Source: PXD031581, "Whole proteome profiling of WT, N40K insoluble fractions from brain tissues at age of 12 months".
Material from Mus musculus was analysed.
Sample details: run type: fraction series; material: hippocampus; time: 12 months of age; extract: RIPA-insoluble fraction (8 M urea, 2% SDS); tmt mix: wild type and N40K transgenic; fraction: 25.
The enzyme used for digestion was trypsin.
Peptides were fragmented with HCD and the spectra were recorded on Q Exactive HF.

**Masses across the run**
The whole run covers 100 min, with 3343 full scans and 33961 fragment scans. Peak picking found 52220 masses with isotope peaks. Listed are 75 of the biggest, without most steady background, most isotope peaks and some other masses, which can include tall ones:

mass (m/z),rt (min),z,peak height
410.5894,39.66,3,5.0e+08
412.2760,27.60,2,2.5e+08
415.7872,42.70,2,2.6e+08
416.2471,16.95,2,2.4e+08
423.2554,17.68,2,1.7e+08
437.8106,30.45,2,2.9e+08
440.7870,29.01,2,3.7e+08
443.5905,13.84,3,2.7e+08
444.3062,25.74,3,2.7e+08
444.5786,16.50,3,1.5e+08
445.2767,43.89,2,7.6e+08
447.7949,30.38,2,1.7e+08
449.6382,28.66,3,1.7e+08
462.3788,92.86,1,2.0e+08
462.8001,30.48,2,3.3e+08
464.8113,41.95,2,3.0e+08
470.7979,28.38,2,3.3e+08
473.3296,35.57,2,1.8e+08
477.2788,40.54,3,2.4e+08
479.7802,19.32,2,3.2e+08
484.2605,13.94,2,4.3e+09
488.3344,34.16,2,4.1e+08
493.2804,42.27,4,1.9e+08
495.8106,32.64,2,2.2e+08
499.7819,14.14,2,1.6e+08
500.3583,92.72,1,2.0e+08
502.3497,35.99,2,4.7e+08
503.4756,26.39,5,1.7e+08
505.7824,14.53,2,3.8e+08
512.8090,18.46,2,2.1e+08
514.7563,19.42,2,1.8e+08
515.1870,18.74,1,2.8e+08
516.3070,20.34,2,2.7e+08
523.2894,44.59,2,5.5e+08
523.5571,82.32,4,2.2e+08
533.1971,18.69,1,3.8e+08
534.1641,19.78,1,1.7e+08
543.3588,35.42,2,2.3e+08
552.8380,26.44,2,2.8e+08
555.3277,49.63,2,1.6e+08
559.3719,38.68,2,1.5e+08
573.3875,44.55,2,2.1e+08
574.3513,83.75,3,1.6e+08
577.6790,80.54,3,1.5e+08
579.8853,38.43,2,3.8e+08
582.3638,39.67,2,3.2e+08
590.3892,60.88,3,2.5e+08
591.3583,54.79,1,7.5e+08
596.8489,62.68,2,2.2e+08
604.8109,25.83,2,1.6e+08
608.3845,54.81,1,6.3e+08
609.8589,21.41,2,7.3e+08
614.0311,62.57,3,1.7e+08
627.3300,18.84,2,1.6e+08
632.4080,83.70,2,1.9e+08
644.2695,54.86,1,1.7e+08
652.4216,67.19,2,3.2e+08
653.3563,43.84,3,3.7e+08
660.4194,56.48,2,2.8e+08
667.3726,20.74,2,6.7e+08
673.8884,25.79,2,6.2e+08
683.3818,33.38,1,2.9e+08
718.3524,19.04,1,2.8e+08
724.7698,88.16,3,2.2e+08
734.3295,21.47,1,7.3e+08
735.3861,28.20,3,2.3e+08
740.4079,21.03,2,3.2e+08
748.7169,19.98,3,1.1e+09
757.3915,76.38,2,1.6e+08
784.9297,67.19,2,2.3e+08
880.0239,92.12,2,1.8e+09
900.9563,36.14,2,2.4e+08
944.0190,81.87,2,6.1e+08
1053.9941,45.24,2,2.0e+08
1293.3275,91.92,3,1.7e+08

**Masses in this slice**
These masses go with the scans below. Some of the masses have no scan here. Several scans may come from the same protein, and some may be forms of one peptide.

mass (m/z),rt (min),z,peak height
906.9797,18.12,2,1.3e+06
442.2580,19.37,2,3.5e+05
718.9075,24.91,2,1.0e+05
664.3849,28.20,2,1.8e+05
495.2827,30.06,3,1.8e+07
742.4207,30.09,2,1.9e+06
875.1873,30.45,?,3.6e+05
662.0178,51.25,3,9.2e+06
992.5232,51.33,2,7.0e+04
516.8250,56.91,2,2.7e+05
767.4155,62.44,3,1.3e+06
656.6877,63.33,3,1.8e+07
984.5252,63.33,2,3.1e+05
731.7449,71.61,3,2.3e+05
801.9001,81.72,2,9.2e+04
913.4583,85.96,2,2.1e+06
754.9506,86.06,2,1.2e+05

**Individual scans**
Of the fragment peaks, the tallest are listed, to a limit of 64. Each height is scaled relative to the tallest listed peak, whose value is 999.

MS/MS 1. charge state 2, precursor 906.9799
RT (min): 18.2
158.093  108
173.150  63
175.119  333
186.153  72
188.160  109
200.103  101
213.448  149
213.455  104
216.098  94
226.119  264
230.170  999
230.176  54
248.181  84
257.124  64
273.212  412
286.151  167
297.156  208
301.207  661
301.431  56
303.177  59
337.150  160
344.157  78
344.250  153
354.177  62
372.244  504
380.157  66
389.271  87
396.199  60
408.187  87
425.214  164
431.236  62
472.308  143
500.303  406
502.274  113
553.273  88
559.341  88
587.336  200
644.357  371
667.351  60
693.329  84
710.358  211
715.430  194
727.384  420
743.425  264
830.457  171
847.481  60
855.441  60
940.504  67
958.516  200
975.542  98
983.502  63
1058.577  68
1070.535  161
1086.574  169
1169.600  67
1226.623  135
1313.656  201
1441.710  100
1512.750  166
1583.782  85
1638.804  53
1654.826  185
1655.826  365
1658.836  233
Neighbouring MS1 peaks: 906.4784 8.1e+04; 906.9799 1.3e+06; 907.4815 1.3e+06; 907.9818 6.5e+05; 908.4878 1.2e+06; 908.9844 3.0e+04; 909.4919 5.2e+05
Assignment: (+229.16)-AAQSGVSQQPQAQQR - almost certain
From: Sorbin and SH3 domain containing 1 (Sorbs1, A0A5F8MPJ2)
Peak annotations:
158.093: y1-NH3
175.119: y1
200.103: internal AQ
216.098: internal QS
226.119: internal QP
230.170: cleaved tag
257.124: internal QQ
273.212: a1
286.151: y2-NH3
297.156: internal PQA
301.207: b1
303.177: y2
344.157: internal SQQ
344.250: a2
354.177: internal QQP
372.244: b2
425.214: internal QPQA
431.236: y3
472.308: a3
500.303: b3
502.274: y4
553.273: internal PQAQQ
559.341: a4
587.336: b4
644.357: b5
710.358: y6-NH3
715.430: a6
727.384: y6
743.425: b6
830.457: b7
855.441: y7
940.504: b8-H2O
958.516: b8
983.502: y8
1058.577: a9
1070.535: y9
1086.574: b9
1169.600: y10
1226.623: y11
1313.656: y12
1441.710: y13
1512.750: y14

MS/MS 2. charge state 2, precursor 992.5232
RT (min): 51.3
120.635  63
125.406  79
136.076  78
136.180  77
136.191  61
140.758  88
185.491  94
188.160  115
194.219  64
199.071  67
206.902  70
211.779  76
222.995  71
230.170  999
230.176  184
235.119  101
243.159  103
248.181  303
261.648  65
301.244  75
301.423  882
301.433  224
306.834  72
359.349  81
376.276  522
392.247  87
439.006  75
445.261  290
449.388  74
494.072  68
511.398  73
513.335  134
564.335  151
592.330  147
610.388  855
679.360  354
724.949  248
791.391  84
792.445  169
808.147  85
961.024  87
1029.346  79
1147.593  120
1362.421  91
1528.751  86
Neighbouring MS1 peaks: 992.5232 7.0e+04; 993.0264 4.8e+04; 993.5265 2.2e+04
Assignment: (+229.16)-SQFSLTNGM(+15.99)YPHK(+229.16) - almost certain
From: Large ribosomal subunit protein eL6 (Rpl6, P47911)
Peak annotations:
136.076: immonium Y
230.170: cleaved tag
376.276: y1
445.261: b2
513.335: y2
564.335: a3
592.330: b3
610.388: y3
679.360: b4
792.445: b5
1147.593: b9-CH4SO

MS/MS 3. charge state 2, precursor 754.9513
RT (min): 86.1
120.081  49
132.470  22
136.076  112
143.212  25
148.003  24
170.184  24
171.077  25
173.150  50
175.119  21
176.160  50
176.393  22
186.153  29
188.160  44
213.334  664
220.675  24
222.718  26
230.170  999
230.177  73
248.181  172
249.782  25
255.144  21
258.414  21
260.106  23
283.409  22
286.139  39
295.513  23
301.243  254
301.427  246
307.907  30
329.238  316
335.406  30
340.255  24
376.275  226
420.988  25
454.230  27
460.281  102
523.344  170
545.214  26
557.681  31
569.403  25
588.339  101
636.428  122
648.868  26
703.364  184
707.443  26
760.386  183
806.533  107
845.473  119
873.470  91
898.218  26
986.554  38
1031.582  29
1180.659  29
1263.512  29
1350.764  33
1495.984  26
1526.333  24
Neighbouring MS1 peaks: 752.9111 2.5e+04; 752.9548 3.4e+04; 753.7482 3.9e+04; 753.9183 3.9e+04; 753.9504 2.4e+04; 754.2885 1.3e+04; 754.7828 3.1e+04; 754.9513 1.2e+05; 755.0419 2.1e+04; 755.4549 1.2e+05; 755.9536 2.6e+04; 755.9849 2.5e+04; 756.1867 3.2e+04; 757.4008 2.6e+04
Assignment: (+229.16)-VMQN(+0.98)GLLFK(+229.16) - almost certain
From: Glycerol-3-phosphate dehydrogenase 1-like protein (Gpd1l, Q3ULJ0)
Peak annotations:
120.081: immonium F
230.170: cleaved tag
286.139: internal N(+0.98)GL
301.243: a1
329.238: b1
376.275: y1
460.281: b2
523.344: y2
588.339: b3
636.428: y3
703.364: b4
760.386: b5
806.533: y5
845.473: a6
873.470: b6
986.554: b7
1180.659: y8

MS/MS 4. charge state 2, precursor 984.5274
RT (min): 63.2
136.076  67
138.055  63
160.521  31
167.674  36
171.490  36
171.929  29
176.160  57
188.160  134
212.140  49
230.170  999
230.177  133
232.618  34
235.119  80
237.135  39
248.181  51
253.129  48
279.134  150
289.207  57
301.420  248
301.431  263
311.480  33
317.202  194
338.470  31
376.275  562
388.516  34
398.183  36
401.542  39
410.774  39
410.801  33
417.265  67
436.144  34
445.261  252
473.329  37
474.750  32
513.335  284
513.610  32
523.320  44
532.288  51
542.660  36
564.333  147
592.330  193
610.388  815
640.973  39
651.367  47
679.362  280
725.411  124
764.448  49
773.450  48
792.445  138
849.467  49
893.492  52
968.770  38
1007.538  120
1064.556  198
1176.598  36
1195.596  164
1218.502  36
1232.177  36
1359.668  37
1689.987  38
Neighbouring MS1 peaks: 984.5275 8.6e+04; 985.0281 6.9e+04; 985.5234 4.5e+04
Compared with scan 2, the neutral mass is about 15.99 Da lighter. Recurring here: that scan's b2, b3, b4, b5, y1, y2 and y3.
Assignment: (+229.16)-SQFSLTNGMYPHK(+229.16) - almost certain
From: Large ribosomal subunit protein eL6 (Rpl6, P47911)
Peak annotations:
136.076: immonium Y
230.170: cleaved tag
235.119: internal PH
289.207: a1
317.202: b1
376.275: y1
398.183: internal YPH
417.265: a2
445.261: b2
513.335: y2
564.333: a3
592.330: b3
610.388: y3
651.367: a4
679.362: b4
764.448: a5
773.450: y4
792.445: b5
893.492: b6
1007.538: b7
1064.556: b8
1176.598: y8
1195.596: b9

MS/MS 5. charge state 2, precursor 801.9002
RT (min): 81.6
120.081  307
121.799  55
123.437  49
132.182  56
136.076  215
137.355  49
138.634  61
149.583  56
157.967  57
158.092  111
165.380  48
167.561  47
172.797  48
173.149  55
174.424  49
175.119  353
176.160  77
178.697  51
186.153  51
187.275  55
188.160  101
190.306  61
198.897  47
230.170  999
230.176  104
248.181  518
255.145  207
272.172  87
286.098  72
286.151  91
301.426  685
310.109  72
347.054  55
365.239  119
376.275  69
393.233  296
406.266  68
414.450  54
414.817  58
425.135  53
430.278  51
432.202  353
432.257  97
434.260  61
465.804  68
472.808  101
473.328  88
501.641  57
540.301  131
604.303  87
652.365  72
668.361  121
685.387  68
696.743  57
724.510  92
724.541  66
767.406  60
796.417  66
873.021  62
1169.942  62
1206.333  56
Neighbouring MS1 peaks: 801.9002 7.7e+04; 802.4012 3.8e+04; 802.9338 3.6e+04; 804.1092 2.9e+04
Assignment: (+229.16)-YFQQIFDC(+57.02)PR - almost certain
From: SWI/SNF-related matrix-associated actin-dependent regulator of chromatin subfamily D member 3 (Smarcd3, Q6P9Z1)
Peak annotations:
120.081: immonium F
136.076: immonium Y
158.092: y1-NH3
175.119: y1
230.170: cleaved tag
255.145: y2-NH3
272.172: y2
365.239: a1
393.233: b1
432.202: y3
540.301: b2
668.361: b3
796.417: b4

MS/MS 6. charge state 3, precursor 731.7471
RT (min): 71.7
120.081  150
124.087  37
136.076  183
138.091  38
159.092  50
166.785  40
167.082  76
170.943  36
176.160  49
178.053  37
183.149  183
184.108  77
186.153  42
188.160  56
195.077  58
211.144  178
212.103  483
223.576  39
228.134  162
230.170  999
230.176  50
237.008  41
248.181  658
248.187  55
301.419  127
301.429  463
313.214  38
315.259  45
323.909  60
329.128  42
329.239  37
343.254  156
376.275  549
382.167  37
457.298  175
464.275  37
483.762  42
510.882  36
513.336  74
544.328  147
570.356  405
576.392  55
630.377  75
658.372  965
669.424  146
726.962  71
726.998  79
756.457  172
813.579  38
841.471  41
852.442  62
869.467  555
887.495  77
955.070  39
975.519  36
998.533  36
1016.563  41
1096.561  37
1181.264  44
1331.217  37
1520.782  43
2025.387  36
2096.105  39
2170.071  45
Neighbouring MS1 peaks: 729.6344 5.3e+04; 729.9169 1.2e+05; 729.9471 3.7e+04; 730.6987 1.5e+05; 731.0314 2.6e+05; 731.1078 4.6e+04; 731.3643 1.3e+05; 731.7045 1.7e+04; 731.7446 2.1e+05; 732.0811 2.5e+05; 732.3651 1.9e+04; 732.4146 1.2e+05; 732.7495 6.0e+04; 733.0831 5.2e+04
Assignment: (+229.16)-INSNPNPLVQMSVGHK(+229.16) - almost certain
From: Extended synaptotagmin-2 (Esyt2, Q3TZZ7)
Peak annotations:
230.170: cleaved tag
315.259: a1
343.254: b1
376.275: y1
457.298: b2
513.336: y2
544.328: b3
570.356: y3
630.377: a4
658.372: b4
669.424: y4
756.457: y5
841.471: a6
852.442: b6-NH3
869.467: b6
887.495: y6
998.533: y7-NH3

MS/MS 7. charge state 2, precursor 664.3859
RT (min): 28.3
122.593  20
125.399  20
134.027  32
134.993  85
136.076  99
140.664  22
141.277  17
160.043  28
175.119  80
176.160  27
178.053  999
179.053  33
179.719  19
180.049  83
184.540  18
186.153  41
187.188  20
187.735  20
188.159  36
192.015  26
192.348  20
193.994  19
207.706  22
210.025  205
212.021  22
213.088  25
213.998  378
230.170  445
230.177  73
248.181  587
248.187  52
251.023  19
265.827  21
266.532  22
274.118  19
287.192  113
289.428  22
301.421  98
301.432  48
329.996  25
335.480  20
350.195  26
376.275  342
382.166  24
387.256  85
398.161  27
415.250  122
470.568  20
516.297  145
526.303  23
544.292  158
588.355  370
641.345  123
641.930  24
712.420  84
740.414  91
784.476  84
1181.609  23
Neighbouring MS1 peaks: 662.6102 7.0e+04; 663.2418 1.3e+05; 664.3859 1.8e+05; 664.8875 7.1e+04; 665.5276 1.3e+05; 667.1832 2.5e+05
Assignment: (+229.16)-GQEPVPDK(+229.16) - highly likely
From: Polypeptide N-acetylgalactosaminyltransferase 18 (Galnt18, Q8K1B9)
Peak annotations:
230.170: cleaved tag
287.192: b1
376.275: y1
387.256: a2
415.250: b2
516.297: a3
544.292: b3
588.355: y3
641.345: b4
712.420: a5
740.414: b5
784.476: y5

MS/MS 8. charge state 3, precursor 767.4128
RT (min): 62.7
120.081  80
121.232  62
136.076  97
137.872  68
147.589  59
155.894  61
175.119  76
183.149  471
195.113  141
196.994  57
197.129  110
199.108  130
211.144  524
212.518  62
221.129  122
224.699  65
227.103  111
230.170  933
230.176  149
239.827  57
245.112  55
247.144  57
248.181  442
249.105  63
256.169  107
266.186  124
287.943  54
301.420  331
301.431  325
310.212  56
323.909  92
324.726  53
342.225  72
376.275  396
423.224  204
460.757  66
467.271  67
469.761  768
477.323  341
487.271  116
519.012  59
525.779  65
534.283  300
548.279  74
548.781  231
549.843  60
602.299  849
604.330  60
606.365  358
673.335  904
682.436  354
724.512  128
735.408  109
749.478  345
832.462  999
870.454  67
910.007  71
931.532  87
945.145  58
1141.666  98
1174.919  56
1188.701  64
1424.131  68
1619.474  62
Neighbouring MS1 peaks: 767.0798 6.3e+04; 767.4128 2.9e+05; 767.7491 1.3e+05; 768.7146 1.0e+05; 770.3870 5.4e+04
Assignment: (+229.16)-QEDAPM(+15.99)IEPLVPEETK(+229.16) - almost certain
From: Band 4.1-like protein 3 (Epb41l3, Q9WV92)
Peak annotations:
230.170: cleaved tag
310.212: internal PLV
376.275: y1
477.323: y2
487.271: b2
602.299: b3
606.365: y3
673.335: b4
735.408: y4
832.462: y5
931.532: y6
1141.666: y8

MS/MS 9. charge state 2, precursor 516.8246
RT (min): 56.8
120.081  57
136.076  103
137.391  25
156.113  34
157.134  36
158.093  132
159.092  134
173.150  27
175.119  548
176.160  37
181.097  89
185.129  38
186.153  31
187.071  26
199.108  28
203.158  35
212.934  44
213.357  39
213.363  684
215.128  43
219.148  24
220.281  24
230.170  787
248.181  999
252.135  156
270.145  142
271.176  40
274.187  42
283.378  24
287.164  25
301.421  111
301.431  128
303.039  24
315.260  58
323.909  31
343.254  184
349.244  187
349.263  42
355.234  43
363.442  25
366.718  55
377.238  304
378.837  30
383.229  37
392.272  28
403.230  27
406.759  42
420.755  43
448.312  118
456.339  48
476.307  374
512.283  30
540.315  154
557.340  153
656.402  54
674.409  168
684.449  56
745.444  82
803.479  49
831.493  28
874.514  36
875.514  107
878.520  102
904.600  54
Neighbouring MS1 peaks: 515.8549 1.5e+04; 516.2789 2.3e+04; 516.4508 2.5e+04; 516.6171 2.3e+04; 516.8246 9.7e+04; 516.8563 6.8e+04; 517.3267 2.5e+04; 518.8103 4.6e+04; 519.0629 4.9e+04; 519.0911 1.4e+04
Assignment: (+229.16)-FVPTALR - about even
From: WW domain-binding protein 11 (Wbp11, Q923D5) (or a close relative), if the peptide is right
Peak annotations:
120.081: immonium F
158.093: y1-NH3
175.119: y1
230.170: cleaved tag
252.135: internal PTA-H2O
270.145: internal PTA
271.176: y2-NH3
349.244: a1
377.238: b1
383.229: internal PTAL
448.312: a2
476.307: b2
540.315: y5-NH3
557.340: y5
674.409: b4
745.444: b5

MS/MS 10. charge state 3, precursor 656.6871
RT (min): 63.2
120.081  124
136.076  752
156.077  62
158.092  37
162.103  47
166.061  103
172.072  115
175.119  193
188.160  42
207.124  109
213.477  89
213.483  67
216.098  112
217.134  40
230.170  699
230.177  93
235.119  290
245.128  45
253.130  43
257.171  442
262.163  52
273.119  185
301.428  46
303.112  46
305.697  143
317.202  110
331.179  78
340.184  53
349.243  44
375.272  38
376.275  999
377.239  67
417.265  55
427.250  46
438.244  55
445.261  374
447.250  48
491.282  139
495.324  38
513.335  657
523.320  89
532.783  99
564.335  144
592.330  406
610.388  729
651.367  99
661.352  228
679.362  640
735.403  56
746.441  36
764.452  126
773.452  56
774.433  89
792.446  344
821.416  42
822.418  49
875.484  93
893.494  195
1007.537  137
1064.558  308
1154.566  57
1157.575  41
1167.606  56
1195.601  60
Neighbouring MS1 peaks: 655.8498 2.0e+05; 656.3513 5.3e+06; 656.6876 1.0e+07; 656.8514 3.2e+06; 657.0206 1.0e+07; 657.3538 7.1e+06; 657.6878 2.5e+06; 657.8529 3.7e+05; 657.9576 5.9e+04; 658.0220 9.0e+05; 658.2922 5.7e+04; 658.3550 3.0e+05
Same neutral mass as scan 4, at another charge and at about the same time. Recurring here: scan 4's b6, b7, b8, b9, y1, y2, y3 and y4.
Assignment: (+229.16)-SQFSLTNGMYPHK(+229.16) - almost certain
From: Large ribosomal subunit protein eL6 (Rpl6, P47911)
Peak annotations:
120.081: immonium F
136.076: immonium Y
172.072: internal NG
207.124: internal PH-CO
216.098: internal TN
230.170: cleaved tag
235.119: internal PH
257.171: y2++
273.119: internal TNG
303.112: internal NGM
305.697: y3++
317.202: b1
376.275: y1
417.265: a2
427.250: b2-H2O
445.261: b2
495.324: y2-H2O
513.335: y2
564.335: a3
592.330: b3
610.388: y3
651.367: a4
661.352: b4-H2O
679.362: b4
764.452: a5
773.452: y4
774.433: b5-H2O
792.446: b5
875.484: b6-H2O
893.494: b6
1007.537: b7
1064.558: b8
1167.606: a9
1195.601: b9

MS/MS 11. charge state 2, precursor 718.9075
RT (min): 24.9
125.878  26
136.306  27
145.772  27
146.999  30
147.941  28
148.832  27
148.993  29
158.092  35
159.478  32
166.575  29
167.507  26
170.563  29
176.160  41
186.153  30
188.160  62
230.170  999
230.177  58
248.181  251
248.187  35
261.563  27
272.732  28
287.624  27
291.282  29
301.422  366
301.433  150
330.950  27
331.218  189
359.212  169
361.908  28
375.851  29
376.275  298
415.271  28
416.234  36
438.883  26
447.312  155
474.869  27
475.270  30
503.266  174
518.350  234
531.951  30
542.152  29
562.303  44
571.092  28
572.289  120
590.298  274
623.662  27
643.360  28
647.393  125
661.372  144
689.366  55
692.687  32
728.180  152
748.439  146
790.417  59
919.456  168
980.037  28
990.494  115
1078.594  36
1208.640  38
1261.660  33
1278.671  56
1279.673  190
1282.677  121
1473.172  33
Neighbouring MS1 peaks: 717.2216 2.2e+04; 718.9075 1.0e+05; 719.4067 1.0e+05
Assignment: (+229.16)-EGSSVTEAAK(+229.16) - almost certain
From: Band 4.1-like protein 3 (Epb41l3, Q9WV92)
Peak annotations:
230.170: cleaved tag
331.218: a1
359.212: b1
376.275: y1
416.234: b2
447.312: y2
475.270: a3
503.266: b3
518.350: y3
562.303: a4
572.289: b4-H2O
590.298: b4
647.393: y4
661.372: a5
689.366: b5
748.439: y5
790.417: b6
919.456: b7
990.494: b8
1078.594: y9

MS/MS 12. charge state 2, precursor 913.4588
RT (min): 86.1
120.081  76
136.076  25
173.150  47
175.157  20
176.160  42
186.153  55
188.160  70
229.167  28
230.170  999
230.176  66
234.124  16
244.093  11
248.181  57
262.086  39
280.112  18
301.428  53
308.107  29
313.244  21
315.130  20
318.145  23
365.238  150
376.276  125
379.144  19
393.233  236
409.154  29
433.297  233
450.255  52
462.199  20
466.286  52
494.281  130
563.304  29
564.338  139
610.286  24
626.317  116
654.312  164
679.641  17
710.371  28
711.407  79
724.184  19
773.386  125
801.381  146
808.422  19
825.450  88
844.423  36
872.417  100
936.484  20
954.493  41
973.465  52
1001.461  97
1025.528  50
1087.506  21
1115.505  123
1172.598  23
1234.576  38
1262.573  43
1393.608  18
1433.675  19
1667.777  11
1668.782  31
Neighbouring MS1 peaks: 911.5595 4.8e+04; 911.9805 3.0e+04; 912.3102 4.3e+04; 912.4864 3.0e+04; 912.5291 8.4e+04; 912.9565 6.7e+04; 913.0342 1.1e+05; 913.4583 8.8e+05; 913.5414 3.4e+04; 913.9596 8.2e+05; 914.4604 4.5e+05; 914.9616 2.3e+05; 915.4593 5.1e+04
Assignment: (+229.16)-YTC(+57.02)FAENFMGK(+229.16) - almost certain
From: Contactin-2 (Cntn2, Q61330)
Peak annotations:
120.081: immonium F
136.076: immonium Y
230.170: cleaved tag
244.093: internal EN
262.086: internal TC(+57.02)
280.112: internal C(+57.02)F-CO
308.107: internal C(+57.02)F
315.130: internal AEN
365.238: a1
376.276: y1
379.144: internal C(+57.02)FA
393.233: b1
409.154: internal TC(+57.02)F
433.297: y2
462.199: internal FAEN
466.286: a2
494.281: b2
564.338: y3
626.317: a3
654.312: b3
711.407: y4
773.386: a4
801.381: b4
808.422: y5-NH3
825.450: y5
844.423: a5
872.417: b5
936.484: y6-H2O
954.493: y6
973.465: a6
1001.461: b6
1025.528: y7
1087.506: a7
1115.505: b7
1172.598: y8
1234.576: a8
1262.573: b8
1393.608: b9
1433.675: y10

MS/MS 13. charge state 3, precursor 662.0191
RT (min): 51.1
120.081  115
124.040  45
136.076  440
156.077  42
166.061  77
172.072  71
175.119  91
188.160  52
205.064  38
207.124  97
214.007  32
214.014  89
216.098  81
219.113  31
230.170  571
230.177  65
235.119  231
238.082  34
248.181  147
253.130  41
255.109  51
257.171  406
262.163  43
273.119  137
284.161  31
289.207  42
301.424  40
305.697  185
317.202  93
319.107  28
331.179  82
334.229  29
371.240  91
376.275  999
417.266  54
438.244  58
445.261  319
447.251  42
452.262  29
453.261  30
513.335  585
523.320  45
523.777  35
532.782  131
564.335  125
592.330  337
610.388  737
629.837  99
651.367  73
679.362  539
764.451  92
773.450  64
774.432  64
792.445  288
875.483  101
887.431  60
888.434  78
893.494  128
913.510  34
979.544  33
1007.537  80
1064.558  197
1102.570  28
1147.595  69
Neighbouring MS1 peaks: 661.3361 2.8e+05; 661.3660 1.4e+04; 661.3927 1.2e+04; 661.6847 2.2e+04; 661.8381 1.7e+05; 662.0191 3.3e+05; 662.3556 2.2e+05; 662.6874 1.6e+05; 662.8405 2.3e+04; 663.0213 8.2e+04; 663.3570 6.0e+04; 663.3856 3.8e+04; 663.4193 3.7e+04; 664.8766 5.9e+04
The same neutral mass as scan 2, at another charge and at about the same time. The peaks in common include scan 2's b2, b3, b4, b5, y1, y2 and y3.
Assignment: (+229.16)-SQFSLTNGM(+15.99)YPHK(+229.16) - almost certain
From: Large ribosomal subunit protein eL6 (Rpl6, P47911)
Peak annotations:
120.081: immonium F
136.076: immonium Y
172.072: internal NG
205.064: internal GM(+15.99)
207.124: internal PH-CO
216.098: internal TN
230.170: cleaved tag
235.119: internal PH
255.109: internal TNG-H2O
257.171: y2++
273.119: internal TNG
289.207: a1
305.697: y3++
317.202: b1
319.107: internal NGM(+15.99)
376.275: y1
417.266: a2
445.261: b2
513.335: y2
564.335: a3
592.330: b3
610.388: y3
651.367: a4
679.362: b4
764.451: a5
773.450: y4
774.432: b5-H2O
792.445: b5
875.483: b6-H2O
893.494: b6
913.510: y6-CH4SO
979.544: a7
1007.537: b7
1064.558: b8
1147.595: b9-CH4SO

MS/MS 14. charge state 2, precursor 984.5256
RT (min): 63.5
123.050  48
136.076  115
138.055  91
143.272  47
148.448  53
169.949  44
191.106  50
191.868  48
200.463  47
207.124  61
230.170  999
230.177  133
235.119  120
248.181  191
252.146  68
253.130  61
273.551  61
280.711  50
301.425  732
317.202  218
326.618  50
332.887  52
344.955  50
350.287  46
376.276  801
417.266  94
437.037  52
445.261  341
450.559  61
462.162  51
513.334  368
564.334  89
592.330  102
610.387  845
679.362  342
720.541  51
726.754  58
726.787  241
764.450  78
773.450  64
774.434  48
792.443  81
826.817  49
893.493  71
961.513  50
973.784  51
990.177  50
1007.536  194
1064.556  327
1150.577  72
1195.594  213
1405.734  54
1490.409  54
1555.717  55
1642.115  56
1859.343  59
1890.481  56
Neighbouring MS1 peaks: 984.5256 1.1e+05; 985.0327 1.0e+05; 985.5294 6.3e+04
Same neutral mass as scan 10, at another charge and at about the same time. The peaks in common include scan 10's b6, b7, b8, b9, y1, y2, y3 and y4.
Assignment: (+229.16)-SQFSLTNGMYPHK(+229.16) - almost certain
From: Large ribosomal subunit protein eL6 (Rpl6, P47911)
Peak annotations:
136.076: immonium Y
207.124: internal PH-CO
230.170: cleaved tag
235.119: internal PH
317.202: b1
376.276: y1
417.266: a2
445.261: b2
513.334: y2
564.334: a3
592.330: b3
610.387: y3
679.362: b4
764.450: a5
773.450: y4
774.434: b5-H2O
792.443: b5
893.493: b6
961.513: y6
1007.536: b7
1064.556: b8
1195.594: b9

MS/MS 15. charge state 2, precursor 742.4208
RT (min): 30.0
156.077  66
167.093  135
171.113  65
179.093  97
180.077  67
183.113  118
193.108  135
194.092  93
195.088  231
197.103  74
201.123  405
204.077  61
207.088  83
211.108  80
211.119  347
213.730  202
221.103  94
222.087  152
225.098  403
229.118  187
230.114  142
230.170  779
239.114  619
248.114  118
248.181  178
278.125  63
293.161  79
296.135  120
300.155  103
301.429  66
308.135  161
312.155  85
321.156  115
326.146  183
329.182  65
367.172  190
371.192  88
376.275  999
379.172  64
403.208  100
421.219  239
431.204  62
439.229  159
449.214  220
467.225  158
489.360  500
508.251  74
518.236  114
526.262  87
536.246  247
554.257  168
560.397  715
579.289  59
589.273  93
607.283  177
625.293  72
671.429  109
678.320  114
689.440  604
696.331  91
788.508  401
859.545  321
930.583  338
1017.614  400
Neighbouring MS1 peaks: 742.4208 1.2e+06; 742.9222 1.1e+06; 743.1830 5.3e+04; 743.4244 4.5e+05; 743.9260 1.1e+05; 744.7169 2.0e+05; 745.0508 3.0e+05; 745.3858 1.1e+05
Assignment: EVTHSAAVEALK(+229.16) - almost certain
From: Disks large homolog 4 (Dlg4, Q62108)
Peak annotations:
171.113: internal AV
197.103: internal HS-CO
201.123: a2
207.088: internal HS-H2O
211.108: b2-H2O
211.119: internal TH-CO
221.103: internal TH-H2O
225.098: internal HS
229.118: b2
230.114: internal SAA
230.170: cleaved tag
239.114: internal TH
278.125: internal HSA-H2O
296.135: internal HSA
300.155: internal AVE
308.135: internal THS-H2O
312.155: b3-H2O
326.146: internal THS
329.182: internal SAAV
367.172: internal HSAA
371.192: internal AAVE
376.275: y1
439.229: a4
449.214: b4-H2O
467.225: b4
489.360: y2
526.262: a5
536.246: b5-H2O
554.257: b5
560.397: y3
607.283: b6-H2O
625.293: b6
671.429: y4-H2O
678.320: b7-H2O
689.440: y4
696.331: b7
788.508: y5
859.545: y6
930.583: y7
1017.614: y8

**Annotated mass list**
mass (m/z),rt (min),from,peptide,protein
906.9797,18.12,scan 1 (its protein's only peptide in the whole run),(+229.16)-AAQSGVSQQPQAQQR,Sorbs1 (rests on one peptide)
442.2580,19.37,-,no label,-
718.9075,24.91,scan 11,(+229.16)-EGSSVTEAAK(+229.16),Epb41l3
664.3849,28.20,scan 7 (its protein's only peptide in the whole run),(+229.16)-GQEPVPDK(+229.16),Galnt18 (rests on one peptide)
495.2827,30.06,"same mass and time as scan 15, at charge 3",EVTHSAAVEALK(+229.16),Dlg4
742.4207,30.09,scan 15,EVTHSAAVEALK(+229.16),Dlg4
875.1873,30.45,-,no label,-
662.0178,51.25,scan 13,(+229.16)-SQFSLTNGM(+15.99)YPHK(+229.16),Rpl6
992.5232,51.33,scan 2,(+229.16)-SQFSLTNGM(+15.99)YPHK(+229.16),Rpl6
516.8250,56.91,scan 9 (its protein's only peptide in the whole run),(+229.16)-FVPTALR (uncertain),"Wbp11 (or a close relative), if the peptide is right (rests on one peptide)"
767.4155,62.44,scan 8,(+229.16)-QEDAPM(+15.99)IEPLVPEETK(+229.16),Epb41l3
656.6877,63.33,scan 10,(+229.16)-SQFSLTNGMYPHK(+229.16),Rpl6
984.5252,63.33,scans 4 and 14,(+229.16)-SQFSLTNGMYPHK(+229.16),Rpl6
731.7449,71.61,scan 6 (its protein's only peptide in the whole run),(+229.16)-INSNPNPLVQMSVGHK(+229.16),Esyt2 (rests on one peptide)
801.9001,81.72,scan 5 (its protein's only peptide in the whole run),(+229.16)-YFQQIFDC(+57.02)PR,Smarcd3 (rests on one peptide)
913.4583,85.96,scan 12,(+229.16)-YTC(+57.02)FAENFMGK(+229.16),Cntn2
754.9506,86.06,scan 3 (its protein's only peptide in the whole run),(+229.16)-VMQN(+0.98)GLLFK(+229.16),Gpd1l (rests on one peptide)

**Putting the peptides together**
- Scans 8 and 11: 2 peptides of Band 4.1-like protein 3 (Epb41l3, Q9WV92). These scans cover residues 609-624 and 737-746 of its 929 residues.